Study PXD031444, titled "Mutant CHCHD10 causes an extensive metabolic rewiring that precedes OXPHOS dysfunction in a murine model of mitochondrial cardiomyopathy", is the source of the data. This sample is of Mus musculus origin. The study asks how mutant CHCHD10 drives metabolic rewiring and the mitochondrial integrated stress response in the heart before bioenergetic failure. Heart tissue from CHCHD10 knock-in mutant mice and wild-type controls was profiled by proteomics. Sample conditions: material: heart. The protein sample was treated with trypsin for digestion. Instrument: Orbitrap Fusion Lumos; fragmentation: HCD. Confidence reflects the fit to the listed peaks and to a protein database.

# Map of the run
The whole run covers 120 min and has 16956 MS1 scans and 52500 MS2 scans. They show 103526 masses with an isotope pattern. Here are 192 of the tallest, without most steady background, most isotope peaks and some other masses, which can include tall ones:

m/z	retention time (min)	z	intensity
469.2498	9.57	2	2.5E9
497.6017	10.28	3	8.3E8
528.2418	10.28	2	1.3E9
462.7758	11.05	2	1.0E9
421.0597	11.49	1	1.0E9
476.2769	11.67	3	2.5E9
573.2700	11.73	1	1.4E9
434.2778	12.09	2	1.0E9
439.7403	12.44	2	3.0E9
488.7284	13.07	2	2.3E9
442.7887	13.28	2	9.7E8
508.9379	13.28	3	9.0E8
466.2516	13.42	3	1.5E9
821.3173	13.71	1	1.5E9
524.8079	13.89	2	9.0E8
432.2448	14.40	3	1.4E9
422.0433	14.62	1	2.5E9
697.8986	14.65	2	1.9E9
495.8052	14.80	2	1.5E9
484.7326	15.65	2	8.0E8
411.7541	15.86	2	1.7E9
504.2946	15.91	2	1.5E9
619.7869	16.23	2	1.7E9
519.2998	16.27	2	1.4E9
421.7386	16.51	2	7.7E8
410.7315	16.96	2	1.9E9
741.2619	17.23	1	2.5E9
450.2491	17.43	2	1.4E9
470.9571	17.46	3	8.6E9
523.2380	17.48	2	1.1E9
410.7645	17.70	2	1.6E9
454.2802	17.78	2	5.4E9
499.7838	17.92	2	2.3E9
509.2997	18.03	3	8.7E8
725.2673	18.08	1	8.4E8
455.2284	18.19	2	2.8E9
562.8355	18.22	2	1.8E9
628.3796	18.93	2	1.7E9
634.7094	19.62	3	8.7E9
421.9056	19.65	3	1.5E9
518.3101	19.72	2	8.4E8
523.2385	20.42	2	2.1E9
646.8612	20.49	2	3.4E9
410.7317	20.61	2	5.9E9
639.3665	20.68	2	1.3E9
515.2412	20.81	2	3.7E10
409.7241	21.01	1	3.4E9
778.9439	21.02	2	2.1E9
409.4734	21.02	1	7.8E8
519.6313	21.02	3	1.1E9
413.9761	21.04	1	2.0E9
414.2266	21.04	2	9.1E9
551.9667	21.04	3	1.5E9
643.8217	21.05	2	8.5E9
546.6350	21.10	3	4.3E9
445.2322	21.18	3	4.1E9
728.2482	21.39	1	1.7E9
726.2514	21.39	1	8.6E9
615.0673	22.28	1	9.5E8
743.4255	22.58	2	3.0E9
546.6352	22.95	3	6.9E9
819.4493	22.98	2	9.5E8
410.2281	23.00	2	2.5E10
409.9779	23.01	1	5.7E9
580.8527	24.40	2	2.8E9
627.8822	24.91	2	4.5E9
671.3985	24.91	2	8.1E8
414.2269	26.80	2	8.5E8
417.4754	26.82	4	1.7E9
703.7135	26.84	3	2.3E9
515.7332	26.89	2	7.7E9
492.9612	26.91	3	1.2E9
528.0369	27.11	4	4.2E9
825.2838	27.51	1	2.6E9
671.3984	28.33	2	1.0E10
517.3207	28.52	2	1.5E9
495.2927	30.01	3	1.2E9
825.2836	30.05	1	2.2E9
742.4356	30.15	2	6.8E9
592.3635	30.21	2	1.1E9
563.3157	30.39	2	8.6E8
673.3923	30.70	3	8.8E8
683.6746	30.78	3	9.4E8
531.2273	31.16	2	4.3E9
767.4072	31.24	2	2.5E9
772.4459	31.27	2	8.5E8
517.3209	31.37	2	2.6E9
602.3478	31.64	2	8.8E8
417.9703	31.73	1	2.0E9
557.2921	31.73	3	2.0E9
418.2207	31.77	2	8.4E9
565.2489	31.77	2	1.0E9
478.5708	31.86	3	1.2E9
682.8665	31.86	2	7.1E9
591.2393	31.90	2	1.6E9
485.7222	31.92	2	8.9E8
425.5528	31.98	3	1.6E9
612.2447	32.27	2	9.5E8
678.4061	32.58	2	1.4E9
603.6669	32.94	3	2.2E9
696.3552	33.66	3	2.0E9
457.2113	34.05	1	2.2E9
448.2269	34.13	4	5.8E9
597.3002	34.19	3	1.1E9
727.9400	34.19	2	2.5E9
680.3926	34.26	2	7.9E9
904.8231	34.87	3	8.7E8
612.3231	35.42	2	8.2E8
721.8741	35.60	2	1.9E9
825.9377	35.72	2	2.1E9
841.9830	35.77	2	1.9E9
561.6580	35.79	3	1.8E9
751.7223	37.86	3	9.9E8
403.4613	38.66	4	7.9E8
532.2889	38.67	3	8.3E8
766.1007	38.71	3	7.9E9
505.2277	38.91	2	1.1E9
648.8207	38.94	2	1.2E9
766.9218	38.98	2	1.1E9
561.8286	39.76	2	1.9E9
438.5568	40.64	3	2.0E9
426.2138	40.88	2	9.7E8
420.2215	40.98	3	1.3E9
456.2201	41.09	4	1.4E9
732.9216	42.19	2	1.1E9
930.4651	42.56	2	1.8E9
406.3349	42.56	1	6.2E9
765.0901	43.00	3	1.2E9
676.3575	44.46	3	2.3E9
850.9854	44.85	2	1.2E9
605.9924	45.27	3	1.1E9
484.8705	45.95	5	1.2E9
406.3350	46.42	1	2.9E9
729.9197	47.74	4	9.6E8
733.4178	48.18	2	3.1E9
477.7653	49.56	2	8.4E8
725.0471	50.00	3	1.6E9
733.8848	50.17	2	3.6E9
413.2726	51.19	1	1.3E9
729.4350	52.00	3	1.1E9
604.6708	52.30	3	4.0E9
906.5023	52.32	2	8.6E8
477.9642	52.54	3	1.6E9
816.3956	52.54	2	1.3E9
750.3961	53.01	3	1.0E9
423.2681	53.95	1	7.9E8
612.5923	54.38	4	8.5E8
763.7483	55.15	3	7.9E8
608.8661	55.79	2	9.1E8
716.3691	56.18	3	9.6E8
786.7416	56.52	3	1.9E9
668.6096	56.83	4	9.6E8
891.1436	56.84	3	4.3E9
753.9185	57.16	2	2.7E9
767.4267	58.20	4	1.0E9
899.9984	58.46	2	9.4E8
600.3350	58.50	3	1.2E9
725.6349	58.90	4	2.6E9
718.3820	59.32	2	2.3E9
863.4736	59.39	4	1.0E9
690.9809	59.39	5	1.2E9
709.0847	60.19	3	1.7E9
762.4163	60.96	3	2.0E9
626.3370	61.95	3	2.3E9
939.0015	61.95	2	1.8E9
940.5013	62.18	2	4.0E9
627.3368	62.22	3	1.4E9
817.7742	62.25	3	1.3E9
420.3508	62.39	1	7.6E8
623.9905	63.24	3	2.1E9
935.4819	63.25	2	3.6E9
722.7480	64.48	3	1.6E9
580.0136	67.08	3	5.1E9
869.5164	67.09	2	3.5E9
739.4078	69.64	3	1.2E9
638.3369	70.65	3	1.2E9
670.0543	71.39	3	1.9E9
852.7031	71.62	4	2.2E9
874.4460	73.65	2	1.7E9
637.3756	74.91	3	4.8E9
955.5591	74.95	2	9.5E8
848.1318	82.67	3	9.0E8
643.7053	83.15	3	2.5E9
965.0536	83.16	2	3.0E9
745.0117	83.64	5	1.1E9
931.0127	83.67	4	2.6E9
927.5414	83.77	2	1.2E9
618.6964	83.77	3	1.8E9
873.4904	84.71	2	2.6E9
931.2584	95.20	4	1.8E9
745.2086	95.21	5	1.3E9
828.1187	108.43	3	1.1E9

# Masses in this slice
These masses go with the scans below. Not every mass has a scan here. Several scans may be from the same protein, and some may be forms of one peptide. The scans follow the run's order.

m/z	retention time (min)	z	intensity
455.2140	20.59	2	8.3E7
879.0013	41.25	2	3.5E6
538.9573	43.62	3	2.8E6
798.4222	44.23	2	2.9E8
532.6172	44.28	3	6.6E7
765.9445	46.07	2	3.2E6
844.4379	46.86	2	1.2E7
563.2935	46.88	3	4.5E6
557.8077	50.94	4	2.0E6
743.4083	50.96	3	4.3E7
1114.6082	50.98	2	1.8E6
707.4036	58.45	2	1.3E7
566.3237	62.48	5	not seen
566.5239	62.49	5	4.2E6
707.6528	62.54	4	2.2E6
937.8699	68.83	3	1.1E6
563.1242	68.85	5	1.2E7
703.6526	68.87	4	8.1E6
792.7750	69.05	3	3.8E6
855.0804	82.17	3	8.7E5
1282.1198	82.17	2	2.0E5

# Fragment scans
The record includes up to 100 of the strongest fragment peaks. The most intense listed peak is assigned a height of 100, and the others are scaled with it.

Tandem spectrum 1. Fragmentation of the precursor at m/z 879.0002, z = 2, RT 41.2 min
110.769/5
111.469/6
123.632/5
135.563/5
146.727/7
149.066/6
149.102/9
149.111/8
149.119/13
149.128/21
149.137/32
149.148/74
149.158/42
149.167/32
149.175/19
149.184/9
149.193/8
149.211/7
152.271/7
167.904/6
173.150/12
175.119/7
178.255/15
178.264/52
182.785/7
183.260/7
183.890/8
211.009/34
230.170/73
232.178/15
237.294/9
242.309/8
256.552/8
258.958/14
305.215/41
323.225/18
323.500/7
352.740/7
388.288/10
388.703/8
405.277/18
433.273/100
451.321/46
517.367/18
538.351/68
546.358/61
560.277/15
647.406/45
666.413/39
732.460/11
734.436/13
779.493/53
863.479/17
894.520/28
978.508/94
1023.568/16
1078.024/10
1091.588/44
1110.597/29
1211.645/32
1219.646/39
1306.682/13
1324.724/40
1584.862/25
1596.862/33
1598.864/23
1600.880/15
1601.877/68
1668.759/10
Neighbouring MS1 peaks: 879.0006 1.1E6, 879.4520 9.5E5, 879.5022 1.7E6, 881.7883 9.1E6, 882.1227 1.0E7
Best match: [TMTpro]-QLTSEN[Deamidated]LQSK[TMTpro] (near certain, 99%)
Source protein: Electron transfer flavoprotein-ubiquinone oxidoreductase, mitochondrial (Etfdh, Q921G7)
Peaks accounted for:
y1: 451.321
y2: 538.351
y3: 666.413
y4: 779.493
y5: 894.520
y6: 1023.568
y7: 1110.597
y8: 1211.645
y9: 1324.724
b1: 433.273
b2: 546.358
b3: 647.406
b4: 734.436
b5: 863.479
b6: 978.508
b7: 1091.588
b8: 1219.646
b9: 1306.682
a1: 405.277
whole tag: 305.215

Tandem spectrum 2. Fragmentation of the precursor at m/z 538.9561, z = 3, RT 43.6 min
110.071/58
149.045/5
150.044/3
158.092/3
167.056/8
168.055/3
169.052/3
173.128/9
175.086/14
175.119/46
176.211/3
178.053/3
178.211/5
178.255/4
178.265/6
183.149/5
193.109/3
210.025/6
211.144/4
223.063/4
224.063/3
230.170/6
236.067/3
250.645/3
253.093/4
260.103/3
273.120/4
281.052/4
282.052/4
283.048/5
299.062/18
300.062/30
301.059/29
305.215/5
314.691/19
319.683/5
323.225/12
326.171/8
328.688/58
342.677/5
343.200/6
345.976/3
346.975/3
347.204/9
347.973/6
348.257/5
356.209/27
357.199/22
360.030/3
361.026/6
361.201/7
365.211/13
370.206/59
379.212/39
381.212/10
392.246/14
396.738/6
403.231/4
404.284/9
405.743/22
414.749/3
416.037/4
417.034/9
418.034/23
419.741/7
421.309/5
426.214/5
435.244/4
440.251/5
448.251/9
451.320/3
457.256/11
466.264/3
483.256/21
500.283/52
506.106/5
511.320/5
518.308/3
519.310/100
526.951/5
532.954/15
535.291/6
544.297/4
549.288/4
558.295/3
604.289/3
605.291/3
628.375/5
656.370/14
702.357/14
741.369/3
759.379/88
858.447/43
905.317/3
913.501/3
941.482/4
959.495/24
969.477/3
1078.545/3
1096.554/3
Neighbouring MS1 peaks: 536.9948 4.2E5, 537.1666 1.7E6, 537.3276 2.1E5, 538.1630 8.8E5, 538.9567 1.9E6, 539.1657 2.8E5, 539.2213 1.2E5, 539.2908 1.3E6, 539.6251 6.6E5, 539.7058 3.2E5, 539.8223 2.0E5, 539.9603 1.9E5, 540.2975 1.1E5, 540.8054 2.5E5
Best match: [TMTpro]-VDHTVGW[Oxidation]PLDR (very likely, 90%)
Source protein: Electron transfer flavoprotein-ubiquinone oxidoreductase, mitochondrial (Etfdh, Q921G7)
Peaks accounted for:
y1: 175.119
y3: 403.231
y4: 500.283
y4(2+): 250.645
y5: 702.357
y6: 759.379
y7: 858.447
y8: 959.495
y9: 1096.554
b1: 404.284
b2: 519.310
b3: 656.370
b3(2+): 328.688
b4(2+): 379.212
b6: 913.501
b6(2+): 457.256
b7(2+): 558.295
y1-NH3: 158.092
y2-NH3: 273.120
y4-NH3: 483.256
y5-H2O(2+): 342.677
y6-H2O: 741.369
y8-H2O: 941.482
y9-H2O: 1078.545
b3-H2O(2+): 319.683
b4-H2O(2+): 370.206
b5-H2O(2+): 419.741
b6-H2O(2+): 448.251
b7-H2O(2+): 549.288
a3: 628.375
p-H2O(3+): 532.954
int(PL-CO): 183.149
int(PL): 211.144
int(DH): 253.093
int(GW[Oxidation]): 260.103
int(PLD): 326.171
H immonium: 110.071
whole tag: 305.215

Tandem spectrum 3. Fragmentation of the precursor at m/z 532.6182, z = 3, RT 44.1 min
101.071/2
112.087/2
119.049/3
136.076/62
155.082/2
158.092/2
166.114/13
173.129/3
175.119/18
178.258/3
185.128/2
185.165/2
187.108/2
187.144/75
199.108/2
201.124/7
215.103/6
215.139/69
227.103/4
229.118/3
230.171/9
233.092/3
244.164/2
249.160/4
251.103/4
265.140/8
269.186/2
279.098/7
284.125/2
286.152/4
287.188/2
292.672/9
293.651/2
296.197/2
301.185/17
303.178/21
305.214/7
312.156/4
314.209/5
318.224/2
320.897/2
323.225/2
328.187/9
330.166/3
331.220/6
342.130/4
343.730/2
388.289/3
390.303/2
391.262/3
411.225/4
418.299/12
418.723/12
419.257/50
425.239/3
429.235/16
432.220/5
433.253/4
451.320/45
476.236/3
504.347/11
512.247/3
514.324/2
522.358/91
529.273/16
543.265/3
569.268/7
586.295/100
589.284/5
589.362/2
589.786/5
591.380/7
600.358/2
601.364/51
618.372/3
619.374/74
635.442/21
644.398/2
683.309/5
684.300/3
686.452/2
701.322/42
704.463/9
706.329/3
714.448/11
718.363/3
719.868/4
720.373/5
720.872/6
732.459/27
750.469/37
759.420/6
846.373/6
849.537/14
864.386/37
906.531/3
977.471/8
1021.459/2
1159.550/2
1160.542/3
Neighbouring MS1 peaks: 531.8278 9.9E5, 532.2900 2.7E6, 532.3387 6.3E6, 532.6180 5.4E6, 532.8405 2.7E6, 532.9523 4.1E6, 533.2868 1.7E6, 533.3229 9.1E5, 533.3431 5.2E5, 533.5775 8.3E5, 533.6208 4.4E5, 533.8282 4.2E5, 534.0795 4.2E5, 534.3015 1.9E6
Best match: [TMTpro]-NLSIYDGPEQR (near certain, 99%)
Source protein: Electron transfer flavoprotein-ubiquinone oxidoreductase, mitochondrial (Etfdh, Q921G7)
Peaks accounted for:
y1: 175.119
y2: 303.178
y3: 432.220
y4: 529.273
y4(2+): 265.140
y5: 586.295
y5(2+): 293.651
y6: 701.322
y7: 864.386
y8: 977.471
b1: 419.257
b3: 619.374
b4: 732.459
y1-NH3: 158.092
y2-NH3: 286.152
y4-NH3: 512.247
y5-NH3: 569.268
y6-H2O: 683.309
y6-NH3: 684.300
y7-H2O: 846.373
b3-H2O: 601.364
b4-H2O: 714.448
a1: 391.262
a2: 504.347
a3: 591.380
a4: 704.463
int(GP): 155.082
int(LS-CO): 173.129
int(PE-CO): 199.108
int(LS): 201.124
int(PE): 227.103
int(YD-CO): 251.103
int(YD): 279.098
int(GPE): 284.125
int(LSI-H2O): 296.197
int(LSI): 314.209
Q immonium: 101.071
R-NH3 immonium: 112.087
Y immonium: 136.076
whole tag: 305.214

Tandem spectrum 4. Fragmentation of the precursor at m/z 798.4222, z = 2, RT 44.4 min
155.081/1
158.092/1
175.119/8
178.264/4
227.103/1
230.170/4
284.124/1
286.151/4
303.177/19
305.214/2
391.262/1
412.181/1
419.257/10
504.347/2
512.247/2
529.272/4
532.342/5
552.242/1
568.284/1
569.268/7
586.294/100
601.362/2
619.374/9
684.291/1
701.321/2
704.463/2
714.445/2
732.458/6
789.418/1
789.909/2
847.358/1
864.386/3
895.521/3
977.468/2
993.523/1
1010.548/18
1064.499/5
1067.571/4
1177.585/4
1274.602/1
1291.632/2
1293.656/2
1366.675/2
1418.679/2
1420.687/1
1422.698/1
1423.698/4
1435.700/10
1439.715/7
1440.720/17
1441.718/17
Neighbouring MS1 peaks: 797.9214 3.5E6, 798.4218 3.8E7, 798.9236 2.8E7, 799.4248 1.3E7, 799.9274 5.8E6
The same neutral mass as scan 3, at another charge and at about the same time. Recurring here: scan 3's b4, y1, y2, y4, y5, y6, y7 and y8.
Best match: [TMTpro]-NLSIYDGPEQR (near certain, 99%)
Source protein: Electron transfer flavoprotein-ubiquinone oxidoreductase, mitochondrial (Etfdh, Q921G7)
Peaks accounted for:
y1: 175.119
y2: 303.177
y4: 529.272
y5: 586.294
y6: 701.321
y7: 864.386
y8: 977.468
y9: 1064.499
y10: 1177.585
b1: 419.257
b2: 532.342
b3: 619.374
b4: 732.458
b5: 895.521
b6: 1010.548
b7: 1067.571
b9: 1293.656
y1-NH3: 158.092
y2-NH3: 286.151
y4-NH3: 512.247
y5-H2O: 568.284
y5-NH3: 569.268
y6-NH3: 684.291
y7-NH3: 847.358
b3-H2O: 601.362
b4-H2O: 714.445
b6-NH3: 993.523
a1: 391.262
a2: 504.347
a4: 704.463
p-H2O(2+): 789.418
p-NH3(2+): 789.909
int(GP): 155.081
int(PE): 227.103
int(GPE): 284.124
int(GPEQ): 412.181
whole tag: 305.214

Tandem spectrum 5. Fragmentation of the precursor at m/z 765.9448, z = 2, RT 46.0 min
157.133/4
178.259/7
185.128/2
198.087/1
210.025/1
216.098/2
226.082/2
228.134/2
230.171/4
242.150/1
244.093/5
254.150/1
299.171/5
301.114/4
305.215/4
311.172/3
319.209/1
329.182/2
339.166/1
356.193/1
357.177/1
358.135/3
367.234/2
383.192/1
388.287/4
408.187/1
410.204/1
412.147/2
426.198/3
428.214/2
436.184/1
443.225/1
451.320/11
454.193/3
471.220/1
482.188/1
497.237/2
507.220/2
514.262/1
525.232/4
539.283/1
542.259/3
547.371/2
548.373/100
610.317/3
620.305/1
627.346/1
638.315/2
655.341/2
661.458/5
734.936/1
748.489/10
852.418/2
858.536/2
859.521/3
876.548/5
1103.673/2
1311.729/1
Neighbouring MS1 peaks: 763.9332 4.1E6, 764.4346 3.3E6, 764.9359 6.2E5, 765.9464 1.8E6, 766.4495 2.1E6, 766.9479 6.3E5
Best match: ALNEGGLQSIPK[TMTpro] (near certain, 99%)
Source protein: Electron transfer flavoprotein-ubiquinone oxidoreductase, mitochondrial (Etfdh, Q921G7)
Peaks accounted for:
y1: 451.320
y2: 548.373
y3: 661.458
y4: 748.489
y5: 876.548
y8: 1103.673
b2: 185.128
b3: 299.171
b4: 428.214
b6: 542.259
b7: 655.341
y5-H2O: 858.536
y5-NH3: 859.521
b4-H2O: 410.204
b6-NH3: 525.232
b7-NH3: 638.315
b9-H2O: 852.418
a2: 157.133
a6: 514.262
a7: 627.346
int(QS-H2O): 198.087
int(QS): 216.098
int(NE-H2O): 226.082
int(LN): 228.134
int(LQ): 242.150
int(NE): 244.093
int(NEG): 301.114
int(LQS-H2O): 311.172
int(LQS): 329.182
int(LNE-H2O): 339.166
int(GGLQ): 356.193
int(LNE): 357.177
int(NEGG): 358.135
whole tag: 305.215

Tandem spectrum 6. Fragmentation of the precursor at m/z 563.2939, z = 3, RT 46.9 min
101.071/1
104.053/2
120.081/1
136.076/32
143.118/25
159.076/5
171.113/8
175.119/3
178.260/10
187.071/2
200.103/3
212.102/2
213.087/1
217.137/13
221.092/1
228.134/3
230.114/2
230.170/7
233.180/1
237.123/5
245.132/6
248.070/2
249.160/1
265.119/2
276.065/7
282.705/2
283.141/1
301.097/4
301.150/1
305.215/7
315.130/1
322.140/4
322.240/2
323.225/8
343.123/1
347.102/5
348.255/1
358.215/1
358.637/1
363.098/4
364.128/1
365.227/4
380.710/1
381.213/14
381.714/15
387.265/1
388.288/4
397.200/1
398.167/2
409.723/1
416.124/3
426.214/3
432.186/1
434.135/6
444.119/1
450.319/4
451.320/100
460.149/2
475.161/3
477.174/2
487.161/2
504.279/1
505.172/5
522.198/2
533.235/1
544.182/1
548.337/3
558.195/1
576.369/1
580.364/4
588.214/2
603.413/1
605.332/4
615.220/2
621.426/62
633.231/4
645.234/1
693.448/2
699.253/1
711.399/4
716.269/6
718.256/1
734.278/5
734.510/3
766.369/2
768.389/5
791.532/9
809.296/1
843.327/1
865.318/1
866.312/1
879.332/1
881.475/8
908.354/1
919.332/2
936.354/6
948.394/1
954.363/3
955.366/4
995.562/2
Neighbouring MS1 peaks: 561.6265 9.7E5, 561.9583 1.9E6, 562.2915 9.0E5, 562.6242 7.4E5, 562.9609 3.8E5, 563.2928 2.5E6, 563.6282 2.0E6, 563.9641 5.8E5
Best match: ASC[Carbamidomethyl]DAQTYGIGLK[TMTpro] (near certain, 99%)
Source protein: Electron transfer flavoprotein-ubiquinone oxidoreductase, mitochondrial (Etfdh, Q921G7)
Peaks accounted for:
y1: 451.320
y2(2+): 282.705
y3: 621.426
y4: 734.510
y5: 791.532
b2: 159.076
b4: 434.135
b5: 505.172
b6: 633.231
b7: 734.278
b9: 954.363
y3-H2O: 603.413
b3-H2O: 301.097
b4-H2O: 416.124
b5-H2O: 487.161
b6-H2O: 615.220
b7-H2O: 716.269
b8-H2O: 879.332
b9-H2O: 936.354
a5: 477.174
int(GI-CO): 143.118
int(GI): 171.113
int(DA): 187.071
int(AQ): 200.103
int(QT-H2O): 212.102
int(YG): 221.092
int(GIG): 228.134
int(QT): 230.114
int(TY-CO): 237.123
int(SC[Carbamidomethyl]): 248.070
int(TY): 265.119
int(C[Carbamidomethyl]D): 276.065
int(AQT-H2O): 283.141
int(AQT): 301.150
int(DAQ): 315.130
int(TYG): 322.140
int(C[Carbamidomethyl]DA): 347.102
int(SC[Carbamidomethyl]D): 363.098
int(C[Carbamidomethyl]DAQ): 475.161
Q immonium: 101.071
Y immonium: 136.076
whole tag: 305.215
b9 iso1: 955.366

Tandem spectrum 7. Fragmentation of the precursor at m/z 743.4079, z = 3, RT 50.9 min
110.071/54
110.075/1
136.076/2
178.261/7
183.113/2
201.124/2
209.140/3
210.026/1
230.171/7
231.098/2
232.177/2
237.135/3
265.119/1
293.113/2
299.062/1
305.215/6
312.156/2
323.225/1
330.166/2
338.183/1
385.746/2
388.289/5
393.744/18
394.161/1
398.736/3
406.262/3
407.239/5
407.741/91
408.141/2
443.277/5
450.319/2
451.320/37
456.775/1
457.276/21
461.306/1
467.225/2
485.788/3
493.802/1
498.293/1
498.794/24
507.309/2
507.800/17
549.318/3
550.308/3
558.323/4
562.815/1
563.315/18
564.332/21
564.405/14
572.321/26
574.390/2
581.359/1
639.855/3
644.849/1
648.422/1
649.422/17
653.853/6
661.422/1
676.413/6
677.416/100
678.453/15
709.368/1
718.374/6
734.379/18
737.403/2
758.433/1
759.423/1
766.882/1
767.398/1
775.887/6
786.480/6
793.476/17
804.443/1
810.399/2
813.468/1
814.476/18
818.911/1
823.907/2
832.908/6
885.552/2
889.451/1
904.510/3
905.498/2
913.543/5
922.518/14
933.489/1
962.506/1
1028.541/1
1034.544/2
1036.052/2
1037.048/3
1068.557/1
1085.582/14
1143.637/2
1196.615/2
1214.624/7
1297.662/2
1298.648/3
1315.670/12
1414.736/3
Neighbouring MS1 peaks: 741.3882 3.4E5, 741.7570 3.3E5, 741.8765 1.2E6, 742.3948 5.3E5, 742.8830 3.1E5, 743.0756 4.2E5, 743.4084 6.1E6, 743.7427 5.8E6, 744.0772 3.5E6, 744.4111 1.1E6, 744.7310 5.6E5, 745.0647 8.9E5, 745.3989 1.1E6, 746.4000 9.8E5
Best match: [TMTpro]-TTGLHVTEYEDNLK[TMTpro] (near certain, 99%)
Source protein: Electron transfer flavoprotein-ubiquinone oxidoreductase, mitochondrial (Etfdh, Q921G7)
Peaks accounted for:
y1: 451.320
y2: 564.405
y3: 678.453
y4: 793.476
y5: 922.518
y6: 1085.582
y7: 1214.624
y8: 1315.670
y9: 1414.736
b1: 406.262
b2: 507.309
b3: 564.332
b4: 677.416
b5: 814.476
b5(2+): 407.741
b6: 913.543
b6(2+): 457.276
b7(2+): 507.800
b8: 1143.637
b8(2+): 572.321
b9(2+): 653.853
b10(2+): 718.374
b11(2+): 775.887
b12(2+): 832.908
b13(2+): 889.451
y3-NH3: 661.422
y5-H2O: 904.510
y5-NH3: 905.498
y6-NH3: 1068.557
y7-H2O: 1196.615
y8-H2O: 1297.662
y8-NH3: 1298.648
y10-H2O(2+): 767.398
b5-H2O(2+): 398.736
b7-H2O(2+): 498.794
b8-H2O(2+): 563.315
b9-H2O(2+): 644.849
b10-H2O(2+): 709.368
b11-H2O(2+): 766.882
b12-H2O(2+): 823.907
a4: 649.422
a5: 786.480
a6: 885.552
p-H2O(3+): 737.403
int(VT-H2O): 183.113
int(VT): 201.124
int(HV-CO): 209.140
int(TE): 231.098
int(HV): 237.135
int(EY-CO): 265.119
int(EY): 293.113
int(VTE-H2O): 312.156
int(VTE): 330.166
int(HVT): 338.183
int(TEY): 394.161
int(GLHV): 407.239
int(YED): 408.141
int(HVTE): 467.225
H immonium: 110.071
Y immonium: 136.076
whole tag: 305.215

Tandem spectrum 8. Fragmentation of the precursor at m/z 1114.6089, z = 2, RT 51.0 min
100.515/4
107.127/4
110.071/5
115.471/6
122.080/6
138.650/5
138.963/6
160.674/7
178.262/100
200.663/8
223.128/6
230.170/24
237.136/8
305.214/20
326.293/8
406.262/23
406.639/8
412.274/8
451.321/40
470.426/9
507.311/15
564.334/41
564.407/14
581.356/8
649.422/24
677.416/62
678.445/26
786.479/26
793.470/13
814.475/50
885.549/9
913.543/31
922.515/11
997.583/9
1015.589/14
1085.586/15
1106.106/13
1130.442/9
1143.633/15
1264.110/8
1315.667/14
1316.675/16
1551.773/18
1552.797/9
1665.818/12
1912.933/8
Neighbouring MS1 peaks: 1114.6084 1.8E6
The same neutral mass as scan 7, at another charge and at about the same time. Shared peaks include that scan's b8, y1, y2, y3, y4, y5, y6 and y8.
Best match: [TMTpro]-TTGLHVTEYEDNLK[TMTpro] (near certain, 99%)
Source protein: Electron transfer flavoprotein-ubiquinone oxidoreductase, mitochondrial (Etfdh, Q921G7)
Peaks accounted for:
y1: 451.321
y2: 564.407
y3: 678.445
y4: 793.470
y5: 922.515
y6: 1085.586
y8: 1315.667
b1: 406.262
b2: 507.311
b3: 564.334
b4: 677.416
b5: 814.475
b6: 913.543
b8: 1143.633
a4: 649.422
a5: 786.479
a6: 885.549
p-NH3(2+): 1106.106
int(HV): 237.136
H immonium: 110.071
whole tag: 305.214
y8 iso1: 1316.675

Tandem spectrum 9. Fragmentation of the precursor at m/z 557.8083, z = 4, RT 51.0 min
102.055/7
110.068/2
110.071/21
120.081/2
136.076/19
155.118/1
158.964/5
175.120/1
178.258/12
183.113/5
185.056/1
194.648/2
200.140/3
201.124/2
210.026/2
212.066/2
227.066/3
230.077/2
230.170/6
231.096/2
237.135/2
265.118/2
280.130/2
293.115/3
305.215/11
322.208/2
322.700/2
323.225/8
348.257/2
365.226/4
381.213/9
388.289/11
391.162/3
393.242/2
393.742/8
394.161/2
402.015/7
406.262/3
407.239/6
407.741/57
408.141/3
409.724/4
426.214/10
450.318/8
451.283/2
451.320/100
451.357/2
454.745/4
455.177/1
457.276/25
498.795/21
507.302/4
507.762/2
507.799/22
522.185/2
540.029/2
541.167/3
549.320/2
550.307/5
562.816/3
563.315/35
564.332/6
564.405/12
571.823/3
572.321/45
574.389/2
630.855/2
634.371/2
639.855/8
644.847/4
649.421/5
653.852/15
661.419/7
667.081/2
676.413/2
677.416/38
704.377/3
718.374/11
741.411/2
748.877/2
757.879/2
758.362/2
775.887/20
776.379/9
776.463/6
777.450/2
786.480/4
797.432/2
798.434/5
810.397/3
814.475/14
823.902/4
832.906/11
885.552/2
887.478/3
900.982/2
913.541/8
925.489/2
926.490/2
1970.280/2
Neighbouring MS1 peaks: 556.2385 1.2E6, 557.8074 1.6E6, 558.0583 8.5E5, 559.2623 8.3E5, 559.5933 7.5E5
Same neutral mass as scan 8, at another charge and at about the same time. The peaks in common include that scan's b1, b3, b4, b5, b6, y1 and y2.
Best match: [TMTpro]-TTGLHVTEYEDNLK[TMTpro] (near certain, 99%)
Source protein: Electron transfer flavoprotein-ubiquinone oxidoreductase, mitochondrial (Etfdh, Q921G7)
Peaks accounted for:
y1: 451.320
y2: 564.405
b1: 406.262
b3: 564.332
b4: 677.416
b5: 814.475
b5(2+): 407.741
b6: 913.541
b6(2+): 457.276
b7(2+): 507.799
b8(2+): 572.321
b9(2+): 653.852
b10(2+): 718.374
b11(2+): 775.887
b12(2+): 832.906
y3-NH3: 661.419
b7-H2O(2+): 498.795
b8-H2O(2+): 563.315
b9-H2O(2+): 644.847
b12-H2O(2+): 823.902
a4: 649.421
a5: 786.480
a6: 885.552
int(VT-H2O): 183.113
int(VT): 201.124
int(DN): 230.077
int(TE): 231.096
int(HV): 237.135
int(EY-CO): 265.118
int(EY): 293.115
int(TEY): 394.161
int(GLHV): 407.239
int(YED): 408.141
int(YEDN): 522.185
E immonium: 102.055
H immonium: 110.071
Y immonium: 136.076
whole tag: 305.215

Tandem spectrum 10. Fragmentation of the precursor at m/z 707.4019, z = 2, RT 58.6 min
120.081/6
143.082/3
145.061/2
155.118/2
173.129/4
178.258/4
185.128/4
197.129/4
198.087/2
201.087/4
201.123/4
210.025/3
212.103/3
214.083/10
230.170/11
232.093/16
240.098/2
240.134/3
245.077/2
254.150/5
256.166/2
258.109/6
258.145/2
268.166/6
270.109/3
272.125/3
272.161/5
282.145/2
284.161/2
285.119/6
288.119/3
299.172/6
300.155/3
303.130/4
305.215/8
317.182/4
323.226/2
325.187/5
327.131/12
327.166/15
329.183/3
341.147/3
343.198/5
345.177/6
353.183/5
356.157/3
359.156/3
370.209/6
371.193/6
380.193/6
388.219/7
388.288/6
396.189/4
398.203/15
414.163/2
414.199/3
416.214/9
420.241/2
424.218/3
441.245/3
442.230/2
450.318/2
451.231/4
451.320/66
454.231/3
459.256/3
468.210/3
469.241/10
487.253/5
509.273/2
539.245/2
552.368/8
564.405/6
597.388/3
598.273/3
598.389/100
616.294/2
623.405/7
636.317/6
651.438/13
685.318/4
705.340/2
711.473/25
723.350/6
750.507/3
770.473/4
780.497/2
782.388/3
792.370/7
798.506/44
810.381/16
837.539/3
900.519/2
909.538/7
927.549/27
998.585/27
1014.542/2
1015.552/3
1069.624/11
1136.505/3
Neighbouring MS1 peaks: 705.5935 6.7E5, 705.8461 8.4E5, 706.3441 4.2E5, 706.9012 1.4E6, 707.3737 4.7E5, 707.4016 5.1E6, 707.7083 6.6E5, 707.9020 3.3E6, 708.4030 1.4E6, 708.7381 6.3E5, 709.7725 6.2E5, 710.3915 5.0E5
Best match: SGSLAAESIFK[TMTpro] (near certain, 99%)
Source protein: Electron transfer flavoprotein-ubiquinone oxidoreductase, mitochondrial (Etfdh, Q921G7)
Peaks accounted for:
y1: 451.320
y2: 598.389
y3: 711.473
y4: 798.506
y5: 927.549
y6: 998.585
y7: 1069.624
b2: 145.061
b3: 232.093
b4: 345.177
b5: 416.214
b6: 487.253
b7: 616.294
y4-H2O: 780.497
y5-H2O: 909.538
b3-H2O: 214.083
b4-H2O: 327.166
b5-H2O: 398.203
b6-H2O: 469.241
b8-H2O: 685.318
a4: 317.182
a5: 388.219
a6: 459.256
int(AA): 143.082
int(SL-CO): 173.129
int(LA): 185.128
int(AE): 201.087
int(SL): 201.123
int(GSL-H2O): 240.134
int(SLA-H2O): 254.150
int(LAA): 256.166
int(GSL): 258.145
int(AES-H2O): 270.109
int(AAE): 272.125
int(SLA): 272.161
int(AES): 288.119
int(GSLA): 329.183
int(SLAA): 343.198
int(AAES): 359.156
F immonium: 120.081
whole tag: 305.215

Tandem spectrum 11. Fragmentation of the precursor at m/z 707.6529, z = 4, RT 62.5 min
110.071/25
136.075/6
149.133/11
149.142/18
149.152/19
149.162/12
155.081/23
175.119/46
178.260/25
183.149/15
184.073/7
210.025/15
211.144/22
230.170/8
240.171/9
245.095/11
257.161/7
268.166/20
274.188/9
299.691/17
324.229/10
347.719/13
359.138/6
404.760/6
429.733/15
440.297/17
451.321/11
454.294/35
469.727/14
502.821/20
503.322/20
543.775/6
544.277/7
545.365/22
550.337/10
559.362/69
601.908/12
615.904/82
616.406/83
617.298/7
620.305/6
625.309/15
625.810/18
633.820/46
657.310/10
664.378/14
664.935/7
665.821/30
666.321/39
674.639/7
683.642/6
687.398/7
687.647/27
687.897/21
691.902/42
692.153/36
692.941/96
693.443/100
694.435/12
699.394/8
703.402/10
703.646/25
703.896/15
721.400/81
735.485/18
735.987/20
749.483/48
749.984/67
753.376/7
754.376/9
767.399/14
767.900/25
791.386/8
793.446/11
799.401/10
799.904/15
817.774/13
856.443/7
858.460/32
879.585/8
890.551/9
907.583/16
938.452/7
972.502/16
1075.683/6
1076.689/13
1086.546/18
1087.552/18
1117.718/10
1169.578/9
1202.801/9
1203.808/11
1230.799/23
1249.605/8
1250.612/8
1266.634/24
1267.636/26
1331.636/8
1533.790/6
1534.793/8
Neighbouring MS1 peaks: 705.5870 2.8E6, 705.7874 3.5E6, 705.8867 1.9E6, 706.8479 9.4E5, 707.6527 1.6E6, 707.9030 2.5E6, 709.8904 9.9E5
Best match: [TMTpro]-HRIPVPILPGLPM[Oxidation]NNHGNYIVR (near certain, 99%)
Source protein: Electron transfer flavoprotein-ubiquinone oxidoreductase, mitochondrial (Etfdh, Q921G7)
Peaks accounted for:
y1: 175.119
y2: 274.188
y4: 550.337
y5: 664.378
y6: 721.400
y7: 858.460
y7(2+): 429.733
y8: 972.502
y9: 1086.546
y9(2+): 543.775
y10(2+): 617.298
y11(2+): 665.821
y14(2+): 799.401
b2(2+): 299.691
b4(2+): 404.760
b5: 907.583
b5(2+): 454.294
b6(2+): 502.821
b7: 1117.718
b7(2+): 559.362
b8: 1230.799
b8(2+): 615.904
b10(2+): 692.941
b11(2+): 749.483
y2-NH3: 257.161
y10-CH4SO: 1169.578
y11-CH4SO: 1266.634
y11-CH4SO(2+): 633.820
y11-NH3(2+): 657.310
y14-CH4SO: 1533.790
y14-CH4SO(2+): 767.399
b3-H2O: 693.443
b3-NH3: 694.435
b3-NH3(2+): 347.719
b5-NH3: 890.551
a5: 879.585
a8: 1202.801
p-NH3(4+): 703.402
int(PG): 155.081
int(IP-CO): 183.149
int(IP): 211.144
int(PM[Oxidation]): 245.095
int(LPG): 268.166
int(PIL): 324.229
int(PM[Oxidation]N): 359.138
H immonium: 110.071
Y immonium: 136.075
b6(2+) iso1: 503.322
y9(2+) iso1: 544.277
b8(2+) iso1: 616.406
y11(2+) iso1: 666.321
p-NH3(4+) iso1: 703.646
p-NH3(4+) iso2: 703.896
b11(2+) iso1: 749.984
y14-CH4SO(2+) iso1: 767.900
y14(2+) iso1: 799.904
y9 iso1: 1087.552
a8 iso1: 1203.808
y11-CH4SO iso1: 1267.636
y14-CH4SO iso1: 1534.793

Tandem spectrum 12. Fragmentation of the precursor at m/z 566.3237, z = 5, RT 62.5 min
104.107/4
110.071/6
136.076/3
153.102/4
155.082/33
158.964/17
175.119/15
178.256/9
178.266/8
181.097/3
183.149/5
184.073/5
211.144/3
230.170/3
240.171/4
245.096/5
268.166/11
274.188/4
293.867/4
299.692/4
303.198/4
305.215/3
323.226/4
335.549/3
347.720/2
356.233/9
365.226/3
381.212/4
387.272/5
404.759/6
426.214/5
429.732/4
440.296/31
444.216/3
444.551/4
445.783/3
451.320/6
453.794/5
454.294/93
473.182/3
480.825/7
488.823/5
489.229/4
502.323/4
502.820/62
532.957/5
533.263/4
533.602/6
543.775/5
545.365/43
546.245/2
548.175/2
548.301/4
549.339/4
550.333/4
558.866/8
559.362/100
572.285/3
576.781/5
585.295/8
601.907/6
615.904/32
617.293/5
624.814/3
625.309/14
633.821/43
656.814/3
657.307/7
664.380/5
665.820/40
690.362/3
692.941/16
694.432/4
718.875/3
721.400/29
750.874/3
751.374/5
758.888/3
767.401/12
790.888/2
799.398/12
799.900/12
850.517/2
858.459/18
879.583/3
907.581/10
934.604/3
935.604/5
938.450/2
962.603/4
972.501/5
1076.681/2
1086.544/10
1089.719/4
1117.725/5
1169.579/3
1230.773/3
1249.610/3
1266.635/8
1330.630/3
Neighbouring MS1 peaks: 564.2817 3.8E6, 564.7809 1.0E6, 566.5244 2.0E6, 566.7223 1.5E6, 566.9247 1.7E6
The same neutral mass as scan 11, in a different charge state and at about the same time. The peaks in common include scan 11's y7, y7(2+), y8, y9, y9(2+), y10(2+), y11(2+) and y14(2+).
Best match: [TMTpro]-HRIPVPILPGLPM[Oxidation]NNHGNYIVR (near certain, 99%)
Source protein: Electron transfer flavoprotein-ubiquinone oxidoreductase, mitochondrial (Etfdh, Q921G7)
Peaks accounted for:
y1: 175.119
y2: 274.188
y3: 387.272
y4: 550.333
y5: 664.380
y6: 721.400
y7: 858.459
y7(2+): 429.732
y8: 972.501
y9: 1086.544
y9(2+): 543.775
y10(2+): 617.293
y11: 1330.630
y11(2+): 665.820
y11(3+): 444.216
y13(2+): 750.874
y14(2+): 799.398
b2(2+): 299.692
b3(2+): 356.233
b4(2+): 404.759
b5: 907.581
b5(2+): 454.294
b5(3+): 303.198
b6(2+): 502.820
b6(3+): 335.549
b7: 1117.725
b7(2+): 559.362
b8(2+): 615.904
b10(2+): 692.941
y10-CH4SO: 1169.579
y10-CH4SO(2+): 585.295
y11-CH4SO: 1266.635
y11-CH4SO(2+): 633.821
y11-NH3(2+): 657.307
y13-CH4SO(2+): 718.875
y14-CH4SO(2+): 767.401
y14-NH3(2+): 790.888
b3-NH3: 694.432
b3-NH3(2+): 347.720
b5-NH3(2+): 445.783
a5: 879.583
a7: 1089.719
int(PG): 155.082
int(IP-CO): 183.149
int(IP): 211.144
int(PM[Oxidation]): 245.096
int(LPG): 268.166
int(PM[Oxidation]NN): 473.182
H immonium: 110.071
Y immonium: 136.076
whole tag: 305.215
y11(3+) iso1: 444.551
y14(2+) iso1: 799.900

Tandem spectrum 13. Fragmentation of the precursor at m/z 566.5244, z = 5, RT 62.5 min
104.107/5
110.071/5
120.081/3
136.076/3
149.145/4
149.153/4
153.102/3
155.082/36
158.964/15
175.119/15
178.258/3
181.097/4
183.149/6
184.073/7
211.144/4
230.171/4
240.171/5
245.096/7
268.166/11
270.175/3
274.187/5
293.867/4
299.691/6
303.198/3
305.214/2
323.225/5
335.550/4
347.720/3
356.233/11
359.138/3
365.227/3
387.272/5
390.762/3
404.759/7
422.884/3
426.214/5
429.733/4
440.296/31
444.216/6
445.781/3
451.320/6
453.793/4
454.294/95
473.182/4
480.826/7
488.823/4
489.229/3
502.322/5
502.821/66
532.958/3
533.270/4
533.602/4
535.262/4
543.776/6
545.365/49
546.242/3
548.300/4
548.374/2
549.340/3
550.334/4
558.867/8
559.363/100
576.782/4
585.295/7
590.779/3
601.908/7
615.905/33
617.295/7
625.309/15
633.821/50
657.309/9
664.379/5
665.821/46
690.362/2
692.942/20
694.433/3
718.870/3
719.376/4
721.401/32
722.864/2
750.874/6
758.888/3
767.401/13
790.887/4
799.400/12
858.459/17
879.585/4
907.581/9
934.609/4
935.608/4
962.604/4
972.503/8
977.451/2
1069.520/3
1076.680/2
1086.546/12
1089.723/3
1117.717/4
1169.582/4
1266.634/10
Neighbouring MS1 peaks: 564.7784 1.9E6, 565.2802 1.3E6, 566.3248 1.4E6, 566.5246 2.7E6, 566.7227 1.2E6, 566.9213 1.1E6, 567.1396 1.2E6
Best match: [TMTpro]-HRIPVPILPGLPM[Oxidation]NNHGNYIVR selected as M+1 (very likely, 95%)
Source protein: Electron transfer flavoprotein-ubiquinone oxidoreductase, mitochondrial (Etfdh, Q921G7)
Peaks accounted for:
y1: 175.119
y2: 274.187
y3: 387.272
y4: 550.334
y5: 664.379
y6: 721.401
y7: 858.459
y7(2+): 429.733
y8: 972.503
y9: 1086.546
y9(2+): 543.776
y10(2+): 617.295
y11(2+): 665.821
y11(3+): 444.216
y13(2+): 750.874
y14(2+): 799.400
y14(3+): 533.270
b2(2+): 299.691
b3(2+): 356.233
b4(2+): 404.759
b4(3+): 270.175
b5: 907.581
b5(2+): 454.294
b5(3+): 303.198
b6(2+): 502.821
b6(3+): 335.550
b7: 1117.717
b7(2+): 559.363
b8(2+): 615.905
b10(2+): 692.942
y9-NH3: 1069.520
y9-NH3(2+): 535.262
y10-CH4SO: 1169.582
y10-CH4SO(2+): 585.295
y11-CH4SO: 1266.634
y11-CH4SO(2+): 633.821
y11-NH3(2+): 657.309
y13-CH4SO(2+): 718.870
y14-CH4SO(2+): 767.401
y14-NH3(2+): 790.887
b3-NH3: 694.433
b3-NH3(2+): 347.720
b5-NH3(2+): 445.781
a5: 879.585
a7: 1089.723
int(PG): 155.082
int(IP-CO): 183.149
int(IP): 211.144
int(PM[Oxidation]): 245.096
int(LPG): 268.166
int(PM[Oxidation]N): 359.138
int(PM[Oxidation]NN): 473.182
H immonium: 110.071
Y immonium: 136.076
whole tag: 305.214
y14(3+) iso1: 533.602
y13-CH4SO(2+) iso1: 719.376

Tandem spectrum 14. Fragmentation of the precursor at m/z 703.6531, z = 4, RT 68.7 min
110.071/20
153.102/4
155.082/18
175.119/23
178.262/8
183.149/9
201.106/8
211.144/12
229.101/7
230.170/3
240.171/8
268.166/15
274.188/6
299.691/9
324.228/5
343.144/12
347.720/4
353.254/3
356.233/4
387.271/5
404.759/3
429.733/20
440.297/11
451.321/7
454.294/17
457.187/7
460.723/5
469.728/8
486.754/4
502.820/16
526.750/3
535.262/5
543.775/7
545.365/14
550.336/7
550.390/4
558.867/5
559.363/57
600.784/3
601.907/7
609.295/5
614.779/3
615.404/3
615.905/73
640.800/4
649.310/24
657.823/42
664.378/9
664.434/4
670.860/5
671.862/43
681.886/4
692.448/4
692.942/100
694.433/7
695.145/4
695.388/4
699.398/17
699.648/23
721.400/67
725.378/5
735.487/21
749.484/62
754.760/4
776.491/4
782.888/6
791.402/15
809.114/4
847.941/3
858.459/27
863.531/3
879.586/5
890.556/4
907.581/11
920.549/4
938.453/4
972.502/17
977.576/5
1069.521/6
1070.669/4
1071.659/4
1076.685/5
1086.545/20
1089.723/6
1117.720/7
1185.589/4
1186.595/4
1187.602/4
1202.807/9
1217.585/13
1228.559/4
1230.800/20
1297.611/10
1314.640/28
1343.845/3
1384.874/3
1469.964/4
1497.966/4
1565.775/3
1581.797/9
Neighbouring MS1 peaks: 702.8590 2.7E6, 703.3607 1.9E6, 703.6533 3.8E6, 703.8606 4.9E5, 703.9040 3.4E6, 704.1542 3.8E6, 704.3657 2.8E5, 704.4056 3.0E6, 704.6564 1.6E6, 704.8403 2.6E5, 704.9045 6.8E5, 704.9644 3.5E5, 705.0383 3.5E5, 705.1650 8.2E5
Compared with scan 12, the neutral mass is about 16.00 Da lighter. The peaks in common include scan 12's y4, y5, y6, y7, y7(2+), y8, y9 and y9(2+). Shifted by that mass, divided by the ion's charge: scan 12's y10(2+) to 609.295, y11 to 1314.640, y11(2+) to 657.823, y14(2+) to 791.402.
Best match: [TMTpro]-HRIPVPILPGLPMNNHGNYIVR (near certain, 99%)
Source protein: Electron transfer flavoprotein-ubiquinone oxidoreductase, mitochondrial (Etfdh, Q921G7)
Peaks accounted for:
y1: 175.119
y2: 274.188
y3: 387.271
y4: 550.336
y5: 664.378
y6: 721.400
y7: 858.459
y7(2+): 429.733
y8: 972.502
y8(2+): 486.754
y9: 1086.545
y9(2+): 543.775
y10: 1217.585
y10(2+): 609.295
y11: 1314.640
y11(2+): 657.823
y14: 1581.797
y14(2+): 791.402
y15(2+): 847.941
b2(2+): 299.691
b3(2+): 356.233
b4(2+): 404.759
b5: 907.581
b5(2+): 454.294
b6(2+): 502.820
b7: 1117.720
b7(2+): 559.363
b8: 1230.800
b8(2+): 615.905
b9(2+): 664.434
b10: 1384.874
b10(2+): 692.942
b11: 1497.966
b11(2+): 749.484
b13(2+): 863.531
b14(2+): 920.549
b15(2+): 977.576
b18(3+): 754.760
b19(3+): 809.114
y9-NH3: 1069.521
y9-NH3(2+): 535.262
y10-NH3(2+): 600.784
y11-NH3: 1297.611
y11-NH3(2+): 649.310
y14-NH3(2+): 782.888
b3-NH3: 694.433
b3-NH3(2+): 347.720
b5-NH3: 890.556
a5: 879.586
a7: 1089.723
a8: 1202.807
a11: 1469.964
p-NH3(4+): 699.398
int(PG): 155.082
int(IP-CO): 183.149
int(PM-CO): 201.106
int(IP): 211.144
int(PM): 229.101
int(LPG): 268.166
int(PIL): 324.228
int(PMN): 343.144
int(PMNN): 457.187
H immonium: 110.071
p-NH3(4+) iso1: 699.648

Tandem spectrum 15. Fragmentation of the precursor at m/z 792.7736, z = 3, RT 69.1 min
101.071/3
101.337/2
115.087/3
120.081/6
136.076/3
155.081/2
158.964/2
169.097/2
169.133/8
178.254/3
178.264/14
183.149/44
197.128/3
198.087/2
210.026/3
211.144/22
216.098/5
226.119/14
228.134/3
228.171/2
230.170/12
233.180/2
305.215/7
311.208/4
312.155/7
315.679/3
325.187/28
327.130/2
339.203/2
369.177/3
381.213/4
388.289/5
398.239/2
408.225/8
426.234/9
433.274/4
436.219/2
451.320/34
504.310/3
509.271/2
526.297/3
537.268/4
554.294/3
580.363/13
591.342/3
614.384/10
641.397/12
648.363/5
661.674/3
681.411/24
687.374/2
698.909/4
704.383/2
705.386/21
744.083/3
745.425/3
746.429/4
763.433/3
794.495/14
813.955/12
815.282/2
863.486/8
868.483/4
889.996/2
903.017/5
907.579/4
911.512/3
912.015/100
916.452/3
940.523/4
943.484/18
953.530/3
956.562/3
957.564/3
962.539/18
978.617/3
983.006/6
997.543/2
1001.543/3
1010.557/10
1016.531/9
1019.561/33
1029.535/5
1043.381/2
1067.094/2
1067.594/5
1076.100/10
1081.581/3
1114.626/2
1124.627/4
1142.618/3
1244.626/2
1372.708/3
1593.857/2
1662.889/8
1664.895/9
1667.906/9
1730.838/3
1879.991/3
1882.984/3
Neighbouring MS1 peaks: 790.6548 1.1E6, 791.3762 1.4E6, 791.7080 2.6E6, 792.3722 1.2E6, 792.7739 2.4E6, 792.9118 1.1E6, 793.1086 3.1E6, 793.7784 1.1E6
Best match: GAPLNTPVTEDRFAILTEK[TMTpro] (near certain, 99%)
Source protein: Electron transfer flavoprotein-ubiquinone oxidoreductase, mitochondrial (Etfdh, Q921G7)
Peaks accounted for:
y1: 451.320
y2: 580.363
y3: 681.411
y4: 794.495
y5: 907.579
y6: 978.617
y8(2+): 641.397
y9(2+): 698.909
y10(2+): 763.433
y11(2+): 813.955
y12(2+): 863.486
y13(2+): 912.015
y14(2+): 962.539
y15(2+): 1019.561
y16(2+): 1076.100
y17(2+): 1124.627
b3: 226.119
b4: 339.203
b6: 554.294
y13-H2O(2+): 903.017
y14-H2O(2+): 953.530
y15-H2O(2+): 1010.557
y16-H2O(2+): 1067.094
y16-NH3(2+): 1067.594
b5-NH3: 436.219
b6-NH3: 537.268
a2: 101.071
a4: 311.208
a6: 526.297
int(AP): 169.097
int(PV-CO): 169.133
int(PL-CO): 183.149
int(PV): 197.128
int(NT-H2O): 198.087
int(PL): 211.144
int(NT): 216.098
int(LN): 228.134
int(PLN): 325.187
int(PLNT): 426.234
F immonium: 120.081
whole tag: 305.215

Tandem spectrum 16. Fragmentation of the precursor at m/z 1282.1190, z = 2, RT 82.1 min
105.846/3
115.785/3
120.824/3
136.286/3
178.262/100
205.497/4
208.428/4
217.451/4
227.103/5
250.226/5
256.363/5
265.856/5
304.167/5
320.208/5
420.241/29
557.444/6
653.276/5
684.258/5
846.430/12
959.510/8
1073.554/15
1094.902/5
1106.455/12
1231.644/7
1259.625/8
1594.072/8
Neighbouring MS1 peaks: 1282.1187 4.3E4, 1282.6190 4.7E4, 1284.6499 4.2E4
Best match: [TMTpro]-DPSQNINWVVPEGGGGPAYNGM (very likely, 90%)
Source protein: Electron transfer flavoprotein-ubiquinone oxidoreductase, mitochondrial (Etfdh, Q921G7)
Peaks accounted for:
y12: 1106.455
b1: 420.241
b5: 846.430
b6: 959.510
b7: 1073.554
b8: 1259.625
a8: 1231.644

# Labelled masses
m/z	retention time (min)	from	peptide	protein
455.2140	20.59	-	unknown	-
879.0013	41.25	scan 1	[TMTpro]-QLTSEN[Deamidated]LQSK[TMTpro]	Etfdh
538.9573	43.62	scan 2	[TMTpro]-VDHTVGW[Oxidation]PLDR	Etfdh
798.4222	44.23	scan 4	[TMTpro]-NLSIYDGPEQR	Etfdh
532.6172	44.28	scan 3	[TMTpro]-NLSIYDGPEQR	Etfdh
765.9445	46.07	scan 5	ALNEGGLQSIPK[TMTpro]	Etfdh
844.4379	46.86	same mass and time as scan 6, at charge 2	ASC[Carbamidomethyl]DAQTYGIGLK[TMTpro]	Etfdh
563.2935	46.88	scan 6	ASC[Carbamidomethyl]DAQTYGIGLK[TMTpro]	Etfdh
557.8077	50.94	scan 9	[TMTpro]-TTGLHVTEYEDNLK[TMTpro]	Etfdh
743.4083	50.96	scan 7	[TMTpro]-TTGLHVTEYEDNLK[TMTpro]	Etfdh
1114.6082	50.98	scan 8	[TMTpro]-TTGLHVTEYEDNLK[TMTpro]	Etfdh
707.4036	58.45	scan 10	SGSLAAESIFK[TMTpro]	Etfdh
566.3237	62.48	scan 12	[TMTpro]-HRIPVPILPGLPM[Oxidation]NNHGNYIVR	Etfdh
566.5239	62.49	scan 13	[TMTpro]-HRIPVPILPGLPM[Oxidation]NNHGNYIVR selected as M+1	Etfdh
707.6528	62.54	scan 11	[TMTpro]-HRIPVPILPGLPM[Oxidation]NNHGNYIVR	Etfdh
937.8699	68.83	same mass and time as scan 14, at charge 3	[TMTpro]-HRIPVPILPGLPMNNHGNYIVR	Etfdh
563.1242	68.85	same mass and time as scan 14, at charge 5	[TMTpro]-HRIPVPILPGLPMNNHGNYIVR	Etfdh
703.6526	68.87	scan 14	[TMTpro]-HRIPVPILPGLPMNNHGNYIVR	Etfdh
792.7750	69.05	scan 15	GAPLNTPVTEDRFAILTEK[TMTpro]	Etfdh
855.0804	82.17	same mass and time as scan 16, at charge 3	[TMTpro]-DPSQNINWVVPEGGGGPAYNGM	Etfdh
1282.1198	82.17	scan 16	[TMTpro]-DPSQNINWVVPEGGGGPAYNGM	Etfdh

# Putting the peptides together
- Scans 1, 2, 3, 4, 5, 6, 7, 8, 9, 10, 11, 12, 13, 14, 15 and 16: 10 peptides of Electron transfer flavoprotein-ubiquinone oxidoreductase, mitochondrial (Etfdh, Q921G7). These scans cover residues 134-174, 263-275, 290-300, 364-375, 405-439, 548-558 and 595-616 of its 616 residues.